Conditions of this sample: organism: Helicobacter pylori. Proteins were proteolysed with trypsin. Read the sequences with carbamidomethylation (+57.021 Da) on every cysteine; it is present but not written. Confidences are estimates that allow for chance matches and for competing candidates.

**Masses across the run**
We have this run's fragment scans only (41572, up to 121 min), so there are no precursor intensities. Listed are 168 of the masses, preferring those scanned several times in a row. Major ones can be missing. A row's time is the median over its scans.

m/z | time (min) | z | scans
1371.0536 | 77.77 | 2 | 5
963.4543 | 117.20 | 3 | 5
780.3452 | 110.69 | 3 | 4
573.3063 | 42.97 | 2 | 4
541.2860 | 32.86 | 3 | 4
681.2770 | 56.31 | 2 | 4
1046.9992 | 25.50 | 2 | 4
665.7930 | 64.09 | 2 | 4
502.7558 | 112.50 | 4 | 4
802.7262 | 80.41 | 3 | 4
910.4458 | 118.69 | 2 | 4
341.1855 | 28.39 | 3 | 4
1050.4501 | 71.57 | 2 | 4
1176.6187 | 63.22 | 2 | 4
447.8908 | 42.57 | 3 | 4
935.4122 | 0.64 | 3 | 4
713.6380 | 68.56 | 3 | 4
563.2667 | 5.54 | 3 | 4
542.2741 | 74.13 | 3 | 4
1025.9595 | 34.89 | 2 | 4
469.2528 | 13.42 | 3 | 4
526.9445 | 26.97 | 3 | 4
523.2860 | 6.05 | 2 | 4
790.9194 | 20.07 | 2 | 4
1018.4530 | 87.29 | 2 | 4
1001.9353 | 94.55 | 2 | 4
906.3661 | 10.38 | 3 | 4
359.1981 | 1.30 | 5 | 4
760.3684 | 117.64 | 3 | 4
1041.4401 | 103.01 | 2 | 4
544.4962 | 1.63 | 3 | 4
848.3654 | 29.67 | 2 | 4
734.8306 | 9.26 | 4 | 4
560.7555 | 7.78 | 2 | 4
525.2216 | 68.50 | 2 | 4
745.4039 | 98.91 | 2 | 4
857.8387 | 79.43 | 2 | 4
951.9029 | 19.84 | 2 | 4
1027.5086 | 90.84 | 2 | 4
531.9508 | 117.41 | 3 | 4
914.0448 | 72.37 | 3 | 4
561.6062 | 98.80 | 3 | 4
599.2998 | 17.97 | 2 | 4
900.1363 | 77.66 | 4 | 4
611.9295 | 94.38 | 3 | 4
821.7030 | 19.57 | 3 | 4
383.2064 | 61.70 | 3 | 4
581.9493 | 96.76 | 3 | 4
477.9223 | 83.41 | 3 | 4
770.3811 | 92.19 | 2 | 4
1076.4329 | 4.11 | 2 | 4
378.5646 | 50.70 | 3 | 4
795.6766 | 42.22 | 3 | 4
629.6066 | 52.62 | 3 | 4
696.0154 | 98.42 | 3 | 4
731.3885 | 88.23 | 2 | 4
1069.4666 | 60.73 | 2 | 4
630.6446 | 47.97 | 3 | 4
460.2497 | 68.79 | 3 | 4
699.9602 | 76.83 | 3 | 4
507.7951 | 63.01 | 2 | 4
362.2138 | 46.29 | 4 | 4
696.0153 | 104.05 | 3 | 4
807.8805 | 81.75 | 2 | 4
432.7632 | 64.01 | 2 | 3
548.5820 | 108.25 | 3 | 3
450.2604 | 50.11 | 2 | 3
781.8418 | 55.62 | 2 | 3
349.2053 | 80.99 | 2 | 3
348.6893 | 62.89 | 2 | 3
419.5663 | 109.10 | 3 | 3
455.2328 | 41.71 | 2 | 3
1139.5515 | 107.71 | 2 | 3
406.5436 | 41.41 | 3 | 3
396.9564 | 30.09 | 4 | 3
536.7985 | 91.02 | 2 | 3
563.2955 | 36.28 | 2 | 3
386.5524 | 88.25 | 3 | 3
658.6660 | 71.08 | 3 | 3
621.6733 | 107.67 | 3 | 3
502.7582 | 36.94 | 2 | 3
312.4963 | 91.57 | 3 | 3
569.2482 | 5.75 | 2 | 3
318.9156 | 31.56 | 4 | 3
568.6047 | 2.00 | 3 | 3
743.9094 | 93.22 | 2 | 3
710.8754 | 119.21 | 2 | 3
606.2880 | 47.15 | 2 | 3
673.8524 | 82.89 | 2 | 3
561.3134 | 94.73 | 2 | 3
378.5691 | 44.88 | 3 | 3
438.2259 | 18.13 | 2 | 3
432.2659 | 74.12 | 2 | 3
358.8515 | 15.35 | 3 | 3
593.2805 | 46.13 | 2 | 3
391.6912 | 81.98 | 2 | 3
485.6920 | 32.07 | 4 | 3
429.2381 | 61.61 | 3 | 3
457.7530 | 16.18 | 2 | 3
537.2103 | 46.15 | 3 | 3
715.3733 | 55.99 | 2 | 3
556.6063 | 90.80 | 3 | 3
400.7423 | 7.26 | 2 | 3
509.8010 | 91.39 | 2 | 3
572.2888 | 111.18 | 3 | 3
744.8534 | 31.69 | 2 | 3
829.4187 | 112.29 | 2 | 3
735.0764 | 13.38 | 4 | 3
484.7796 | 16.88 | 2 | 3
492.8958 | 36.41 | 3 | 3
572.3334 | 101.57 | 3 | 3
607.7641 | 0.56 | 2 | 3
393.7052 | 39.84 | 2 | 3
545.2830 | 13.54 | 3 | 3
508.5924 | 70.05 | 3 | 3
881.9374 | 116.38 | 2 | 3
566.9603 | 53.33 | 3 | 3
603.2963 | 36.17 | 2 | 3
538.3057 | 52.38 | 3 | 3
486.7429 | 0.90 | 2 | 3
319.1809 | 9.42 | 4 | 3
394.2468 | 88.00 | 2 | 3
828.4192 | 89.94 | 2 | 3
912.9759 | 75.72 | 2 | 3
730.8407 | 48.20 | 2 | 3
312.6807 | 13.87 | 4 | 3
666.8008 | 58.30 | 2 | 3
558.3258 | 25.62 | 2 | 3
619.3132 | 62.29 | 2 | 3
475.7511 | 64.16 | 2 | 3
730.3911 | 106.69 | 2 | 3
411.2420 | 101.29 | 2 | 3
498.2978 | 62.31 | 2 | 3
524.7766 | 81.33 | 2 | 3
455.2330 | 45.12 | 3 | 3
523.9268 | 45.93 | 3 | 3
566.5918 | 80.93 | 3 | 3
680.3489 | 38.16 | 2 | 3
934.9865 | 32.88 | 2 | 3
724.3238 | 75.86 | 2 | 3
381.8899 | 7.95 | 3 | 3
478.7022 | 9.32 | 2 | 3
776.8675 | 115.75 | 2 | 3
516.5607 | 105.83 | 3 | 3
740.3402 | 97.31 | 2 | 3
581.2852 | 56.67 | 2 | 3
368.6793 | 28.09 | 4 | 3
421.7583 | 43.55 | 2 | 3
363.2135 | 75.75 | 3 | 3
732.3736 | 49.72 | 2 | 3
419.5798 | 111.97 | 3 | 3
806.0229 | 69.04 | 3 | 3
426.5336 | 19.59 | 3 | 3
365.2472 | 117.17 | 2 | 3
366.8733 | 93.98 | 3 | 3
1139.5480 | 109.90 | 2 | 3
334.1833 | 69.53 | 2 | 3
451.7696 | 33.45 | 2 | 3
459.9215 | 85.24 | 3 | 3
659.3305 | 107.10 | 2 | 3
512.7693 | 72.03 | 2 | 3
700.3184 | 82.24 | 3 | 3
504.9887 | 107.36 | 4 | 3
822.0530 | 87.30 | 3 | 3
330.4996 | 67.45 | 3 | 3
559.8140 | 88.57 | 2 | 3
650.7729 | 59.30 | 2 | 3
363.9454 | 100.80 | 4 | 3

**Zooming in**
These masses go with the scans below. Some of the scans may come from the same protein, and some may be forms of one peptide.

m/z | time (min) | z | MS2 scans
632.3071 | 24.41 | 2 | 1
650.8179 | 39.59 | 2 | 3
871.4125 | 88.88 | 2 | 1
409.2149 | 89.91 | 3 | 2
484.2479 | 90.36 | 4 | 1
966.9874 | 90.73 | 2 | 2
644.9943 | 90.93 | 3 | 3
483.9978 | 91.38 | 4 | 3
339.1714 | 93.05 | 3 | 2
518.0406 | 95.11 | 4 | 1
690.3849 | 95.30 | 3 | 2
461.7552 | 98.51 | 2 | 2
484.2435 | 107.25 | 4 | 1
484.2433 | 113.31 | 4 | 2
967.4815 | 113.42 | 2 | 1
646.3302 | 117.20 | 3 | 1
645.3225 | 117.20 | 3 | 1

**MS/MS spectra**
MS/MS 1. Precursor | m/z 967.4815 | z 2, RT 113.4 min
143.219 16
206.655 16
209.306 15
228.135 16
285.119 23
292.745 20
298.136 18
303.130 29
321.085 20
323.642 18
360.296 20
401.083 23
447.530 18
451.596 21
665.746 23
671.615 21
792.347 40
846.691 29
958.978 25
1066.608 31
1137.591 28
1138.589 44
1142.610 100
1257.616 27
Best candidate: SNTLFDNNRPSSLGHFK (confidence 55%)
Source protein: ADP-glyceromanno-heptose 6-epimerase (rfaD, A0AB37V1K7) (or a close relative), if the peptide is right
Peak assignments: [(285.119, "b(3)-H2O"), (303.130, "b(3)"), (792.347, "b(7)"), (958.978, "precursor-NH3(2+)"), (1142.610, "y(10)")]

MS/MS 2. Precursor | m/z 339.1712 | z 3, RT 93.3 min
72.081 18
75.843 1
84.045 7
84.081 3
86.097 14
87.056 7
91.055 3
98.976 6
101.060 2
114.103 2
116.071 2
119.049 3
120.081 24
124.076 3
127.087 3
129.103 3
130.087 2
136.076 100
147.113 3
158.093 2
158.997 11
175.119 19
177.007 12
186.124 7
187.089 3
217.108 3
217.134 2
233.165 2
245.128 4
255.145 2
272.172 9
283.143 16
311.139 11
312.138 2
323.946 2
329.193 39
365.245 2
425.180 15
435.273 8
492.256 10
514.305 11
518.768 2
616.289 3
Best candidate: YFNVYGPR (confidence 99%)
Source protein: ADP-glyceromanno-heptose 6-epimerase (rfaD, A0AB37V1K7)
Peak assignments: [(72.081, "imm. V"), (87.056, "imm. N"), (120.081, "imm. F"), (136.076, "imm. Y"), (158.093, "y(1)-NH3"), (175.119, "y(1)"), (255.145, "y(2)-NH3"), (272.172, "y(2)"), (283.143, "a(2)"), (311.139, "b(2)"), (329.193, "y(3)"), (425.180, "b(3)"), (492.256, "y(4)")]

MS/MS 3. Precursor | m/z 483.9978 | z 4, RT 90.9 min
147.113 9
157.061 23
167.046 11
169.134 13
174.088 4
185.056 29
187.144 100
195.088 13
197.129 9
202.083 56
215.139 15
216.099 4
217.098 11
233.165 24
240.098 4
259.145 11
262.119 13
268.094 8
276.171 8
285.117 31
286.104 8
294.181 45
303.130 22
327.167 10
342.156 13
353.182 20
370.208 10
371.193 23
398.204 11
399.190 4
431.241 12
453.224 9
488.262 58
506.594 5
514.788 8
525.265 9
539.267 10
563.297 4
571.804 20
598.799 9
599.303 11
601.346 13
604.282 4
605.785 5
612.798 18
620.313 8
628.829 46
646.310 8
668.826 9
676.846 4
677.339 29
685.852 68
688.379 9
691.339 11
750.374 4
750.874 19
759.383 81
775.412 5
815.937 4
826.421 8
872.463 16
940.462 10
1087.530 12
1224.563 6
Best candidate: SNTLFNNNRPSSLGHFK (confidence 99%)
Source protein: ADP-glyceromanno-heptose 6-epimerase (rfaD, A0AB37V1K7)
Peak assignments: [(147.113, "y(1)"), (174.088, "a(2)"), (185.056, "b(2)-NH3"), (187.144, "internal TL-CO"), (195.088, "internal GH"), (197.129, "internal TL-H2O"), (202.083, "b(2)"), (215.139, "internal TL"), (216.099, "internal NT"), (259.145, "y(7)(3+)"), (262.119, "internal FN"), (276.171, "y(2)-H2O"), (285.117, "b(3)-H2O"), (286.104, "b(3)-NH3"), (294.181, "y(2)"), (303.130, "b(3)"), (342.156, "internal GHF"), (398.204, "b(4)-H2O"), (399.190, "b(4)-NH3"), (431.241, "y(3)"), (488.262, "y(4)"), (506.594, "y(13)(3+)"), (514.788, "y(9)(2+)"), (563.297, "y(10)-NH3(2+)"), (571.804, "y(10)(2+)"), (601.346, "y(5)"), (620.313, "y(11)-NH3(2+)"), (628.829, "y(11)(2+)"), (676.846, "y(12)-H2O(2+)"), (677.339, "y(12)-NH3(2+)"), (685.852, "y(12)(2+)"), (688.379, "y(6)"), (750.374, "y(13)-H2O(2+)"), (750.874, "y(13)-NH3(2+)"), (759.383, "y(13)(2+)"), (775.412, "y(7)"), (815.937, "y(14)(2+)"), (872.463, "y(8)")]

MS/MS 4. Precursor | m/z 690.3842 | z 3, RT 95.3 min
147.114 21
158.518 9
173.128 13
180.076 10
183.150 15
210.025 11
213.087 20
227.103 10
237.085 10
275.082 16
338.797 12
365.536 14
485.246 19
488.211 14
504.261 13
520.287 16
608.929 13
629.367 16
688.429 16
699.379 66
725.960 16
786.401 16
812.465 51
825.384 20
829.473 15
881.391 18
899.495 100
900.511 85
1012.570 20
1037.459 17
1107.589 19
Best candidate: KYGKPIPDSAISLTINSHK (confidence 90%)
Source protein: CDP-diacylglycerol pyrophosphatase (cdh, A0A7K1P1N2)
Peak assignments: [(147.114, "y(1)"), (213.087, "internal PD"), (485.246, "y(4)"), (520.287, "b(10)-H2O(2+)"), (699.379, "y(6)"), (812.465, "y(7)"), (899.495, "b(8)"), (1012.570, "y(9)")]

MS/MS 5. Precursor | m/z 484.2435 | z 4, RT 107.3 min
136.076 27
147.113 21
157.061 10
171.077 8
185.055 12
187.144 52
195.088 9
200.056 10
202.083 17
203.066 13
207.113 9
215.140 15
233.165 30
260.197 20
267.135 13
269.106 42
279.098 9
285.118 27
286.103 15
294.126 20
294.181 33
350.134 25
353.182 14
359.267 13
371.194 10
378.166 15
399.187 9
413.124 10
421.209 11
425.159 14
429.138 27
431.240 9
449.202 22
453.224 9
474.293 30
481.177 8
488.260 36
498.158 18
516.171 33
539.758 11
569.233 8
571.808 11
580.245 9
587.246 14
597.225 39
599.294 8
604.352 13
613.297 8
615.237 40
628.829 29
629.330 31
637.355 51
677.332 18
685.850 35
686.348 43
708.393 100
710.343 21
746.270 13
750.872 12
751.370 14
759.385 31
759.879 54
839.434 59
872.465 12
Best candidate: SNTLFDNNRPSSLGHFK (confidence 99%)
Source protein: ADP-glyceromanno-heptose 6-epimerase (rfaD, A0AB37V1K7) (or a close relative)
Peak assignments: [(147.113, "y(1)"), (185.055, "b(2)-NH3"), (202.083, "b(2)"), (285.118, "b(3)-H2O"), (286.103, "b(3)-NH3"), (294.181, "y(2)"), (399.187, "b(4)-NH3"), (431.240, "y(3)"), (488.260, "y(4)"), (571.808, "y(10)(2+)"), (628.829, "y(11)(2+)"), (629.330, "y(11)(2+) iso1"), (677.332, "y(12)-H2O(2+)"), (686.348, "y(12)(2+)"), (750.872, "y(13)-H2O(2+)"), (751.370, "y(13)-NH3(2+)"), (759.879, "y(13)(2+)"), (872.465, "y(8)")]
Probable co-eluting peptide: MHCSVMAYDVIK (3+, m/z 485.23): y(2) 260.197, b(2) 269.106, y(3) 359.267, b(3) 429.138, y(4) 474.293, b(4) 516.171, b(5) 615.237, y(5) 637.355, y(6) 708.393, y(7) 839.434

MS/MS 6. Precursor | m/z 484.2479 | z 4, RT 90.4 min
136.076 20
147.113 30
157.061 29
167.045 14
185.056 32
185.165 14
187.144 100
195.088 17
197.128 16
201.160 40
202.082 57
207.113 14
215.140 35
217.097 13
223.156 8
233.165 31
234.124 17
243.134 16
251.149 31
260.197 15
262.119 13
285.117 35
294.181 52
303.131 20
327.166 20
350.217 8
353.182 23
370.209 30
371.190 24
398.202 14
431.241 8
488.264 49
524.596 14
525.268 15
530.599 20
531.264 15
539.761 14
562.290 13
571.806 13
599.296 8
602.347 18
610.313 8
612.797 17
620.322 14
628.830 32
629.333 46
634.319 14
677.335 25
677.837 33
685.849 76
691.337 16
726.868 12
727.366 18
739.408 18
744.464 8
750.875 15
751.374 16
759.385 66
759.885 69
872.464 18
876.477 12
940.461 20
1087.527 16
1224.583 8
Best candidate: SNTLFNNNRPSSLGHFK as its M+1 isotope (confidence 99%)
Source protein: ADP-glyceromanno-heptose 6-epimerase (rfaD, A0AB37V1K7)
Peak assignments: [(147.113, "y(1)"), (185.056, "b(2)-NH3"), (202.082, "b(2)"), (285.117, "b(3)-H2O"), (294.181, "y(2)"), (303.131, "b(3)"), (398.202, "b(4)-H2O"), (431.241, "y(3)"), (488.264, "y(4)"), (531.264, "b(9)(2+)"), (571.806, "y(10)(2+)"), (620.322, "y(11)-NH3(2+)"), (628.830, "y(11)(2+)"), (629.333, "y(11)(2+) iso1"), (685.849, "y(12)(2+)"), (750.875, "y(13)-NH3(2+)"), (751.374, "y(13)-NH3(2+) iso1"), (759.385, "y(13)(2+)"), (759.885, "y(13)(2+) iso1"), (872.464, "y(8)")]

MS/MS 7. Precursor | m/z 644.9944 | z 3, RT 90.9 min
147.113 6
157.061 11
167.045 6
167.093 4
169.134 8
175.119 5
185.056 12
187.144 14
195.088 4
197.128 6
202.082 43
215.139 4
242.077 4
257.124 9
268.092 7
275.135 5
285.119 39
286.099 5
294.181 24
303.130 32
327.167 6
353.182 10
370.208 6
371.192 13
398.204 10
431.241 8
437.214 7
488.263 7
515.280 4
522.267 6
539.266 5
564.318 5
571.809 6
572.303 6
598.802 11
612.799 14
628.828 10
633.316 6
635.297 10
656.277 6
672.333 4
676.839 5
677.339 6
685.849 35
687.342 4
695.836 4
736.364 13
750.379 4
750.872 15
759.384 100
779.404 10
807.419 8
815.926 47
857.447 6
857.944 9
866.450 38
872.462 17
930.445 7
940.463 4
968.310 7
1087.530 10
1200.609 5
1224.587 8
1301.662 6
The same neutral mass as scan 3, in a different charge state and at about the same time. Recurring here: that scan's y(3), y(4), y(8), y(10)(2+), y(11)(2+), y(12)(2+), y(13)(2+) and y(14)(2+).
Best candidate: SNTLFNNNRPSSLGHFK (confidence 99%)
Source protein: ADP-glyceromanno-heptose 6-epimerase (rfaD, A0AB37V1K7)
Peak assignments: [(147.113, "y(1)"), (167.093, "internal GH-CO"), (185.056, "b(2)-NH3"), (187.144, "internal TL-CO"), (195.088, "internal GH"), (197.128, "internal TL-H2O"), (202.082, "b(2)"), (215.139, "internal TL"), (275.135, "a(3)"), (285.119, "b(3)-H2O"), (294.181, "y(2)"), (303.130, "b(3)"), (398.204, "b(4)-H2O"), (431.241, "y(3)"), (488.263, "y(4)"), (571.809, "y(10)(2+)"), (628.828, "y(11)(2+)"), (676.839, "y(12)-H2O(2+)"), (677.339, "y(12)-NH3(2+)"), (685.849, "y(12)(2+)"), (750.379, "y(13)-H2O(2+)"), (750.872, "y(13)-NH3(2+)"), (759.384, "y(13)(2+)"), (807.419, "y(14)-NH3(2+)"), (815.926, "y(14)(2+)"), (857.447, "y(15)-H2O(2+)"), (857.944, "y(15)-NH3(2+)"), (866.450, "y(15)(2+)"), (872.462, "y(8)")]

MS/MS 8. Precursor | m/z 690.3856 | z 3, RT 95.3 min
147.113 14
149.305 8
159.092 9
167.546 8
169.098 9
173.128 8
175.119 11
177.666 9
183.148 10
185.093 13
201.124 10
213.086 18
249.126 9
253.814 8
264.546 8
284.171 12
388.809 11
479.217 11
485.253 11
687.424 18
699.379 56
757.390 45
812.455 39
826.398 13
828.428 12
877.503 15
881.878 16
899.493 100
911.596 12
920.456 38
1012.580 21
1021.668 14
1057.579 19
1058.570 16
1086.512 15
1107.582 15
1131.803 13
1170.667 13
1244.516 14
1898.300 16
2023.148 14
Same precursor as scan 4 and at about the same time. The peaks in common include scan 4's b(8), y(1), y(4), y(6), y(7) and y(9).
Best candidate: KYGKPIPDSAISLTINSHK (confidence 99%)
Source protein: CDP-diacylglycerol pyrophosphatase (cdh, A0A7K1P1N2)
Peak assignments: [(147.113, "y(1)"), (173.128, "internal IS-CO"), (185.093, "internal PD-CO"), (201.124, "internal IS"), (213.086, "internal PD"), (284.171, "y(2)"), (485.253, "y(4)"), (687.424, "b(6)"), (699.379, "y(6)"), (812.455, "y(7)"), (899.493, "b(8)"), (1012.580, "y(9)"), (1057.579, "b(10)"), (1170.667, "b(11)")]

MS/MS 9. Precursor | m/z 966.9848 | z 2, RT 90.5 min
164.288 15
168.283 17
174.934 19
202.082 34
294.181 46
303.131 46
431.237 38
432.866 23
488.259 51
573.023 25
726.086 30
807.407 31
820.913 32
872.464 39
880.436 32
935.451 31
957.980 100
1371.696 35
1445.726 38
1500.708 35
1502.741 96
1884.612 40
Same neutral mass as scan 7, in a different charge state and at about the same time. Shared peaks include scan 7's b(2), b(3), y(2), y(3), y(4) and y(8).
Best candidate: SNTLFNNNRPSSLGHFK (confidence 90%)
Source protein: ADP-glyceromanno-heptose 6-epimerase (rfaD, A0AB37V1K7)
Peak assignments: [(202.082, "b(2)"), (294.181, "y(2)"), (303.131, "b(3)"), (431.237, "y(3)"), (488.259, "y(4)"), (807.407, "y(14)-NH3(2+)"), (872.464, "y(8)"), (957.980, "precursor-H2O(2+)"), (1445.726, "b(13)"), (1500.708, "y(13)-NH3"), (1502.741, "b(14)")]

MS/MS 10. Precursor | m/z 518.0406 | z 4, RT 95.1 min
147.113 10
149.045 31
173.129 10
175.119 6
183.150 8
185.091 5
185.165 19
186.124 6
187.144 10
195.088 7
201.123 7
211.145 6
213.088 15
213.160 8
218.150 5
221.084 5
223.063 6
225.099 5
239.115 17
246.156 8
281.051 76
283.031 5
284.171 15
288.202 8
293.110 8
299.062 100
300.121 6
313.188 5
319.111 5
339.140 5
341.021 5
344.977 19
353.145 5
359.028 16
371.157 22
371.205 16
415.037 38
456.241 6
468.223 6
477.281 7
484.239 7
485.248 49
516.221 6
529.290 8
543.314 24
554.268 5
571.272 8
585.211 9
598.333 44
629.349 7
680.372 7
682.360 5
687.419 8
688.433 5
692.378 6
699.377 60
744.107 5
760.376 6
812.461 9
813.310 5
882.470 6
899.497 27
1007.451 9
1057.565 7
Same neutral mass as scan 8, in a different charge state and at about the same time. Recurring here: that scan's b(6), b(8), b(10), y(1), y(2), y(4), y(6) and y(7).
Best candidate: KYGKPIPDSAISLTINSHK (confidence 99%)
Source protein: CDP-diacylglycerol pyrophosphatase (cdh, A0A7K1P1N2)
Peak assignments: [(147.113, "y(1)"), (284.171, "y(2)"), (300.121, "internal PDS"), (339.140, "internal NSH"), (371.157, "internal PDSA"), (371.205, "y(3)"), (468.223, "y(4)-NH3"), (477.281, "b(4)"), (484.239, "internal PDSAI"), (485.248, "y(4)"), (529.290, "b(10)(2+)"), (571.272, "internal PDSAIS"), (598.333, "y(5)"), (629.349, "b(12)(2+)"), (682.360, "y(6)-NH3"), (687.419, "b(6)"), (699.377, "y(6)"), (812.461, "y(7)"), (882.470, "b(8)-NH3"), (899.497, "b(8)"), (1057.565, "b(10)")]

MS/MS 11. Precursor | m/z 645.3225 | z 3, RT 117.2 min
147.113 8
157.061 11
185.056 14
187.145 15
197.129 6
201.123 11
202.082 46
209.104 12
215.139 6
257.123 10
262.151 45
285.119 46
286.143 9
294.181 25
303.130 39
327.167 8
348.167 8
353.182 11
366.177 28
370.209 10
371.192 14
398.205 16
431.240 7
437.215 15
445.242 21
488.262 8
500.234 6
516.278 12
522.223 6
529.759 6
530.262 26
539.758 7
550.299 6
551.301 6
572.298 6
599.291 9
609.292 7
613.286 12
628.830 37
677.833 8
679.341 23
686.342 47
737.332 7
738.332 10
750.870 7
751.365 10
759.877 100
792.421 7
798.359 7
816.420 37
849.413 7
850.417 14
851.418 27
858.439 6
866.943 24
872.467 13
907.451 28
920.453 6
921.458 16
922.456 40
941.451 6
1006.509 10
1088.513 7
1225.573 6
Same neutral mass as scan 5, in a different charge state, but 10 min later. Recurring here: scan 5's y(1), y(2), y(3), y(4), y(8), y(11)(2+), y(12)(2+) and y(13)(2+).
Best candidate: SNTLFDNNRPSSLGHFK (confidence 99%)
Source protein: ADP-glyceromanno-heptose 6-epimerase (rfaD, A0AB37V1K7) (or a close relative)
Peak assignments: [(147.113, "y(1)"), (185.056, "b(2)-NH3"), (187.145, "internal TL-CO"), (197.129, "internal TL-H2O"), (201.123, "internal SL"), (202.082, "b(2)"), (215.139, "internal TL"), (285.119, "b(3)-H2O"), (294.181, "y(2)"), (303.130, "b(3)"), (398.205, "b(4)-H2O"), (431.240, "y(3)"), (488.262, "y(4)"), (628.830, "y(11)(2+)"), (677.833, "y(12)-NH3(2+)"), (686.342, "y(12)(2+)"), (750.870, "y(13)-H2O(2+)"), (751.365, "y(13)-NH3(2+)"), (759.877, "y(13)(2+)"), (816.420, "y(14)(2+)"), (866.943, "y(15)(2+)"), (872.467, "y(8)")]

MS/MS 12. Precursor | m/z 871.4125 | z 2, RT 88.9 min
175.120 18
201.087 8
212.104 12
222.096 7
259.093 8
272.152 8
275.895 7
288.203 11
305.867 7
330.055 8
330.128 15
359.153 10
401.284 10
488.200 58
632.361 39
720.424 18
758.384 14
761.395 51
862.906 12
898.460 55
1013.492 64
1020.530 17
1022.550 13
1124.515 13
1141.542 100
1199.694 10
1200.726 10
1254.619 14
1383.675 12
Best candidate: ASAEEIQDHECAILR (confidence 99%)
Source protein: CDP-diacylglycerol pyrophosphatase (cdh, A0A7K1P1N2)
Peak assignments: [(175.120, "y(1)"), (201.087, "internal AE"), (212.104, "b(3)-H2O"), (259.093, "internal EE"), (288.203, "y(2)"), (330.128, "internal AEE"), (359.153, "b(4)"), (401.284, "y(3)"), (488.200, "b(5)"), (632.361, "y(5)"), (761.395, "y(6)"), (862.906, "precursor-NH3(2+)"), (898.460, "y(7)"), (1013.492, "y(8)"), (1124.515, "y(9)-NH3"), (1141.542, "y(9)"), (1254.619, "y(10)"), (1383.675, "y(11)")]

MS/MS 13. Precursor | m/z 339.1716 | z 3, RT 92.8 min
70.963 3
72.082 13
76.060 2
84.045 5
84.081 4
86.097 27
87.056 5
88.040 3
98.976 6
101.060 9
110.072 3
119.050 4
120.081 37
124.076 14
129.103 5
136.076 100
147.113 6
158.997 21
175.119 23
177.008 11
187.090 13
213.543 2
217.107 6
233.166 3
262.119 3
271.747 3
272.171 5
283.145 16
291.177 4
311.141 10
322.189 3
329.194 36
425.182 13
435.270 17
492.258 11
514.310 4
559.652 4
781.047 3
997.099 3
Same precursor as scan 2. Recurring here: that scan's b(2), b(3), y(1), y(2), y(3) and y(4).
Best candidate: YFNVYGPR (confidence 99%)
Source protein: ADP-glyceromanno-heptose 6-epimerase (rfaD, A0AB37V1K7)
Peak assignments: [(72.082, "imm. V"), (87.056, "imm. N"), (120.081, "imm. F"), (136.076, "imm. Y"), (175.119, "y(1)"), (262.119, "internal FN"), (272.171, "y(2)"), (283.145, "a(2)"), (311.141, "b(2)"), (329.194, "y(3)"), (425.182, "b(3)"), (492.258, "y(4)")]

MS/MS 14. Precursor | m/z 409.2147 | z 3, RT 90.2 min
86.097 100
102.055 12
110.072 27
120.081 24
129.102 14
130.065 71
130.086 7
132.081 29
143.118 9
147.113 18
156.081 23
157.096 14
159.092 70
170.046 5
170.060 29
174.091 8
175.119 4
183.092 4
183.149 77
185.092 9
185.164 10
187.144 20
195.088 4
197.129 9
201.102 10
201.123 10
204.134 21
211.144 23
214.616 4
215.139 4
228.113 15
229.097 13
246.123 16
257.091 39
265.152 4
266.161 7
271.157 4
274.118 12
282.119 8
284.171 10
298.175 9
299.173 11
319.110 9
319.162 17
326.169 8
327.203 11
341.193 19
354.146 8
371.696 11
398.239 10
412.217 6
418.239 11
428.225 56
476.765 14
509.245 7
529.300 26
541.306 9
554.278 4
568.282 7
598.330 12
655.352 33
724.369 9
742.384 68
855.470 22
Best candidate: WSPLSGGLSGHK (confidence 99%)
Source protein: a variant or close relative of CDP-diacylglycerol pyrophosphatase (cdh, A0A7K1P1N2)
Peak assignments: [(86.097, "imm. L/I"), (110.072, "imm. H"), (129.102, "y(1)-H2O"), (130.086, "y(1)-NH3"), (147.113, "y(1)"), (157.096, "internal SP-CO"), (159.092, "imm. W"), (183.149, "internal PL-CO"), (185.092, "internal SP"), (195.088, "internal GH"), (201.123, "internal LS"), (211.144, "internal PL"), (214.616, "y(4)(2+)"), (246.123, "a(2)"), (266.161, "y(2)-H2O"), (271.157, "y(5)(2+)"), (274.118, "b(2)"), (282.119, "internal SGH"), (284.171, "y(2)"), (298.175, "internal SPL"), (341.193, "y(3)"), (371.696, "y(8)(2+)"), (412.217, "internal PLSGG"), (428.225, "y(4)"), (476.765, "y(10)(2+)"), (541.306, "y(5)"), (598.330, "y(6)"), (655.352, "y(7)"), (724.369, "y(8)-H2O"), (742.384, "y(8)"), (855.470, "y(9)")]

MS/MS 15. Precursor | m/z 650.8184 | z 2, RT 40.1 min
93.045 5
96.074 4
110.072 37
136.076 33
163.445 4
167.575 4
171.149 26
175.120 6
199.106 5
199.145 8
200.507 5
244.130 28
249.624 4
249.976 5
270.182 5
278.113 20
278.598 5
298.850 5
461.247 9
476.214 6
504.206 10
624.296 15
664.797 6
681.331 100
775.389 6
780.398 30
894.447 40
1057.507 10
Best candidate: SGVYNVGYSQAR (confidence 99%)
Source protein: ADP-glyceromanno-heptose 6-epimerase (rfaD, A0AB37V1K7)
Peak assignments: [(136.076, "imm. Y"), (175.120, "y(1)"), (244.130, "b(3)"), (278.113, "internal YN"), (461.247, "y(4)"), (504.206, "b(5)-NH3"), (681.331, "y(6)"), (780.398, "y(7)"), (894.447, "y(8)"), (1057.507, "y(9)")]

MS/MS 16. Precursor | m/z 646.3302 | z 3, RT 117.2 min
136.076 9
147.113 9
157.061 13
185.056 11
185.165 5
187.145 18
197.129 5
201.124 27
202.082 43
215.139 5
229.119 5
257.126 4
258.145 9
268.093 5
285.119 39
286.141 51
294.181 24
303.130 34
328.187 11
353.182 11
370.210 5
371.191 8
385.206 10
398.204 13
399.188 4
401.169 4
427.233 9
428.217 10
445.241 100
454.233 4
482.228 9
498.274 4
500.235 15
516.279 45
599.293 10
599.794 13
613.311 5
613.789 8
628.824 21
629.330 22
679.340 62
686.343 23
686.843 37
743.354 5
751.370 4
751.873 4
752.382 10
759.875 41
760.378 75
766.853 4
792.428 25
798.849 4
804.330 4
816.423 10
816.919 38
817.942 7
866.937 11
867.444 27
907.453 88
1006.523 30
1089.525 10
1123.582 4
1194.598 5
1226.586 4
Best candidate: SNTLFDNNRPSSLGHFK as its M+3 isotope (confidence 90%)
Source protein: ADP-glyceromanno-heptose 6-epimerase (rfaD, A0AB37V1K7) (or a close relative)
Peak assignments: [(147.113, "y(1)"), (185.056, "b(2)-NH3"), (202.082, "b(2)"), (258.145, "internal SLG"), (285.119, "b(3)-H2O"), (294.181, "y(2)"), (303.130, "b(3)"), (385.206, "internal PSSL"), (398.204, "b(4)-H2O"), (399.188, "b(4)-NH3"), (428.217, "y(8)-NH3(2+)"), (628.824, "y(11)(2+)"), (629.330, "y(11)(2+) iso1"), (686.343, "y(12)(2+)"), (686.843, "y(12)(2+) iso1"), (743.354, "b(14)-H2O(2+)"), (751.370, "y(13)-NH3(2+)"), (751.873, "y(13)-NH3(2+) iso1"), (759.875, "y(13)(2+)"), (760.378, "y(13)(2+) iso1"), (816.423, "y(14)(2+)"), (816.919, "y(14)(2+) iso1"), (866.937, "y(15)(2+)"), (867.444, "y(15)(2+) iso1")]

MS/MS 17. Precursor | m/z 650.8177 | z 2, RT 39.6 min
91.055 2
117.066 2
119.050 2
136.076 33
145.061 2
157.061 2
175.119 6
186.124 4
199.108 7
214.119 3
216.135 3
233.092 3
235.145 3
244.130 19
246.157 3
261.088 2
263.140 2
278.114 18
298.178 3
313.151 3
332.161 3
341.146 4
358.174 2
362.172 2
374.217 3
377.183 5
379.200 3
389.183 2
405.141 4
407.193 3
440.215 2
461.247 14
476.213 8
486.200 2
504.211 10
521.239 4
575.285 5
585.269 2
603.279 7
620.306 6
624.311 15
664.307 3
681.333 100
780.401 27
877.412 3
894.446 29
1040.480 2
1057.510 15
The same precursor as scan 15. Shared peaks include scan 15's b(3), y(1), y(4), y(6), y(7), y(8) and y(9).
Best candidate: SGVYNVGYSQAR (confidence 99%)
Source protein: ADP-glyceromanno-heptose 6-epimerase (rfaD, A0AB37V1K7)
Peak assignments: [(117.066, "a(2)"), (136.076, "imm. Y"), (145.061, "b(2)"), (175.119, "y(1)"), (186.124, "internal NV-CO"), (214.119, "internal NV"), (216.135, "a(3)"), (235.145, "internal VY-CO"), (244.130, "b(3)"), (246.157, "y(2)"), (263.140, "internal VY"), (278.114, "internal YN"), (332.161, "y(6)-H2O(2+)"), (374.217, "y(3)"), (377.183, "internal VYN"), (379.200, "a(4)"), (389.183, "b(4)-H2O"), (407.193, "b(4)"), (461.247, "y(4)"), (504.211, "b(5)-NH3"), (521.239, "b(5)"), (603.279, "b(6)-NH3"), (620.306, "b(6)"), (624.311, "y(5)"), (664.307, "y(6)-NH3"), (681.333, "y(6)"), (780.401, "y(7)"), (877.412, "y(8)-NH3"), (894.446, "y(8)"), (1040.480, "y(9)-NH3"), (1057.510, "y(9)")]

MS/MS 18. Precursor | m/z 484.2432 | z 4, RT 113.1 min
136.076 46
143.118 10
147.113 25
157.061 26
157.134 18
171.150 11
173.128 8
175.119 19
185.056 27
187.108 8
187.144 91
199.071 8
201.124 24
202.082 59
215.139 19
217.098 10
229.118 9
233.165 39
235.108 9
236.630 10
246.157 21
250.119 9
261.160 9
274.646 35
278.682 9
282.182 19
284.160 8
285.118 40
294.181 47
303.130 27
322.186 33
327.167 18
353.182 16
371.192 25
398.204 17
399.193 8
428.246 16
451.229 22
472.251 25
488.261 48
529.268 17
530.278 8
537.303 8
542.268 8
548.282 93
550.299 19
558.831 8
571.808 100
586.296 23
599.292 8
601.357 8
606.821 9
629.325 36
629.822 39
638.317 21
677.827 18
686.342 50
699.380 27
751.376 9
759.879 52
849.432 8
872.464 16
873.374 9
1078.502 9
The same precursor as scan 5, but 6 min later. Recurring here: that scan's b(2), y(1), y(2), y(4), y(8), y(10)(2+), y(12)(2+) and y(13)(2+).
Best candidate: SNTLFDNNRPSSLGHFK (confidence 99%)
Source protein: ADP-glyceromanno-heptose 6-epimerase (rfaD, A0AB37V1K7) (or a close relative)
Peak assignments: [(147.113, "y(1)"), (185.056, "b(2)-NH3"), (201.124, "y(5)(3+)"), (202.082, "b(2)"), (285.118, "b(3)-H2O"), (294.181, "y(2)"), (303.130, "b(3)"), (398.204, "b(4)-H2O"), (399.193, "b(4)-NH3"), (488.261, "y(4)"), (571.808, "y(10)(2+)"), (677.827, "y(12)-NH3(2+)"), (686.342, "y(12)(2+)"), (751.376, "y(13)-NH3(2+)"), (759.879, "y(13)(2+)"), (872.464, "y(8)")]

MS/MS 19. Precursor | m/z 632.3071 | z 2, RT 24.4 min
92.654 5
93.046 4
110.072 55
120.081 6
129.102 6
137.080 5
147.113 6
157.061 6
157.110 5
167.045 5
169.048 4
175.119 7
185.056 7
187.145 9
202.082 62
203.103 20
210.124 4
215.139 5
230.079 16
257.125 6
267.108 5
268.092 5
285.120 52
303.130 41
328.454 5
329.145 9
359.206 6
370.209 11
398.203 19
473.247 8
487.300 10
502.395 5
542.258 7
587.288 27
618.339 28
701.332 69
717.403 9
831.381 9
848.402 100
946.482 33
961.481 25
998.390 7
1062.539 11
Against scan 9, this peptide measures about 669.36 Da lighter. Shared peaks include that scan's b(2) and b(3). Shifted by that mass: that scan's y(8) to 203.103 (y(2) here).
Best candidate: SNTLFNNNRPS (confidence 99%)
Source protein: ADP-glyceromanno-heptose 6-epimerase (rfaD, A0AB37V1K7)
Peak assignments: [(120.081, "imm. F"), (185.056, "b(2)-NH3"), (187.145, "internal TL-CO"), (202.082, "b(2)"), (203.103, "y(2)"), (215.139, "internal TL"), (285.120, "b(3)-H2O"), (303.130, "b(3)"), (359.206, "y(3)"), (398.203, "b(4)-H2O"), (473.247, "y(4)"), (587.288, "y(5)"), (701.332, "y(6)"), (831.381, "y(7)-NH3"), (848.402, "y(7)"), (961.481, "y(8)"), (1062.539, "y(9)")]

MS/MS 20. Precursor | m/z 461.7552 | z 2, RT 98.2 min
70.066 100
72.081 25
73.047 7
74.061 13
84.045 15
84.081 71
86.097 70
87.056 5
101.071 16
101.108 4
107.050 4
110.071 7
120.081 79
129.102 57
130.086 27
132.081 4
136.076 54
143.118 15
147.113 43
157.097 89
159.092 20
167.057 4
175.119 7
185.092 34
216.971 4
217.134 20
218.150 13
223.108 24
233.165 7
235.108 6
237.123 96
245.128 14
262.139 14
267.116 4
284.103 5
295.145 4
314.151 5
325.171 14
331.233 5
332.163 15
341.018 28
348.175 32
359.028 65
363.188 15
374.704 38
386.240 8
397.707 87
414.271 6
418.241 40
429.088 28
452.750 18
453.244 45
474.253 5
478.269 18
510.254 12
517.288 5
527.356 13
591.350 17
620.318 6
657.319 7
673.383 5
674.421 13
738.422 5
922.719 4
Best candidate: SPFIM[Oxidation]LAK (confidence 99%)
Source protein: CDP-diacylglycerol pyrophosphatase (cdh, A0A7K1P1N2)
Peak assignments: [(70.066, "imm. P"), (84.081, "imm. K-NH3"), (86.097, "imm. L/I"), (101.108, "imm. K"), (120.081, "imm. F"), (129.102, "y(1)-H2O"), (130.086, "y(1)-NH3"), (147.113, "y(1)"), (157.097, "a(2)"), (185.092, "b(2)"), (217.134, "internal PF-CO"), (218.150, "y(2)"), (245.128, "internal PF"), (314.151, "b(3)-H2O"), (331.233, "y(3)"), (332.163, "b(3)"), (386.240, "y(7)-CH4SO(2+)"), (414.271, "y(4)-CH4SO"), (418.241, "y(7)(2+)"), (452.750, "precursor-H2O(2+)"), (453.244, "precursor-NH3(2+)"), (478.269, "y(4)"), (527.356, "y(5)-CH4SO"), (591.350, "y(5)"), (674.421, "y(6)-CH4SO"), (738.422, "y(6)")]

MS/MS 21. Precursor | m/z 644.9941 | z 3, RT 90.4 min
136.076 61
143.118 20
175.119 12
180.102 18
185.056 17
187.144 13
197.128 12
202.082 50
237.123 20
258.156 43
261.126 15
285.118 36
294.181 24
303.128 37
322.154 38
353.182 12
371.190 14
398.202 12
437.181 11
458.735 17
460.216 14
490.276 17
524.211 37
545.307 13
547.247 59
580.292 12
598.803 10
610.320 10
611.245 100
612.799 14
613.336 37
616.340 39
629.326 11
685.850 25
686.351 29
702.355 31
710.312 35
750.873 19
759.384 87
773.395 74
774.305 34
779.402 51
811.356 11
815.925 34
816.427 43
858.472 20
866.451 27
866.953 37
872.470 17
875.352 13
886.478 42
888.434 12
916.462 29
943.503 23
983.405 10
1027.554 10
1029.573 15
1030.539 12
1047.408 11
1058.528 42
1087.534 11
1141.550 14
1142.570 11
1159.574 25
Same precursor as scan 7. Shared peaks include that scan's b(2), b(3), y(2), y(8), y(12)(2+), y(13)(2+), y(14)(2+) and y(15)(2+).
Best candidate: SNTLFNNNRPSSLGHFK (confidence 90%)
Source protein: ADP-glyceromanno-heptose 6-epimerase (rfaD, A0AB37V1K7)
Peak assignments: [(185.056, "b(2)-NH3"), (202.082, "b(2)"), (285.118, "b(3)-H2O"), (294.181, "y(2)"), (303.128, "b(3)"), (398.202, "b(4)-H2O"), (685.850, "y(12)(2+)"), (686.351, "y(12)(2+) iso1"), (750.873, "y(13)-NH3(2+)"), (759.384, "y(13)(2+)"), (815.925, "y(14)(2+)"), (816.427, "y(14)(2+) iso1"), (866.451, "y(15)(2+)"), (866.953, "y(15)(2+) iso1"), (872.470, "y(8)")]
Probable co-eluting peptide: GIYRPDALGDTYSSDM[Oxidation]R (3+, m/z 644.96): y(1) 175.119, y(2) 322.154, y(3) 437.181, b(4) 490.276, y(4) 524.211, y(5) 611.245, b(6) 702.355, b(7) 773.395, y(6) 774.305, y(7) 875.352, b(8) 886.478, b(9) 943.503, y(9) 1047.408, b(10) 1058.528, b(11) 1159.574

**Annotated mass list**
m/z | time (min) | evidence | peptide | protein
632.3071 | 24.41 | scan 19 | SNTLFNNNRPS | rfaD
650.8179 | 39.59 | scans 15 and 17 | SGVYNVGYSQAR | rfaD
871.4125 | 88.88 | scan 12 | ASAEEIQDHECAILR | cdh
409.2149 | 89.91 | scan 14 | WSPLSGGLSGHK | a variant or close relative of cdh
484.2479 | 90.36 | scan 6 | SNTLFNNNRPSSLGHFK as its M+1 isotope | rfaD
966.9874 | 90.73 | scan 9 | SNTLFNNNRPSSLGHFK | rfaD
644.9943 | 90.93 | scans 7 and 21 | SNTLFNNNRPSSLGHFK | rfaD
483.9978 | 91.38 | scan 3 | SNTLFNNNRPSSLGHFK | rfaD
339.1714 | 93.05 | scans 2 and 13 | YFNVYGPR | rfaD
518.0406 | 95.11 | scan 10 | KYGKPIPDSAISLTINSHK | cdh
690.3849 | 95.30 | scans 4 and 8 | KYGKPIPDSAISLTINSHK | cdh
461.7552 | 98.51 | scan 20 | SPFIM[Oxidation]LAK | cdh
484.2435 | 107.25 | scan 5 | SNTLFDNNRPSSLGHFK | rfaD (or a close relative)
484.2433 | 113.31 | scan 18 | SNTLFDNNRPSSLGHFK | rfaD (or a close relative)
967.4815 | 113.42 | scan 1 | SNTLFDNNRPSSLGHFK (uncertain) | rfaD (or a close relative), if the peptide is right
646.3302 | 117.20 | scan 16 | SNTLFDNNRPSSLGHFK as its M+3 isotope | rfaD (or a close relative)
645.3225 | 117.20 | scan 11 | SNTLFDNNRPSSLGHFK | rfaD (or a close relative)

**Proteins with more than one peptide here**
- Scans 2, 3, 5, 6, 7, 9, 11, 13, 15, 16, 17, 18, 19 and 21: 5 peptides of ADP-glyceromanno-heptose 6-epimerase (rfaD, A0AB37V1K7). These scans cover residues 47-63, 185-192 and 247-258 of its 329 residues. 1 of the peptides could also come from a close relative. Scan 1 may belong here too.
- Scans 4, 8, 10, 12, 14 and 20: 4 peptides of CDP-diacylglycerol pyrophosphatase (cdh, A0A7K1P1N2) or of its close relatives.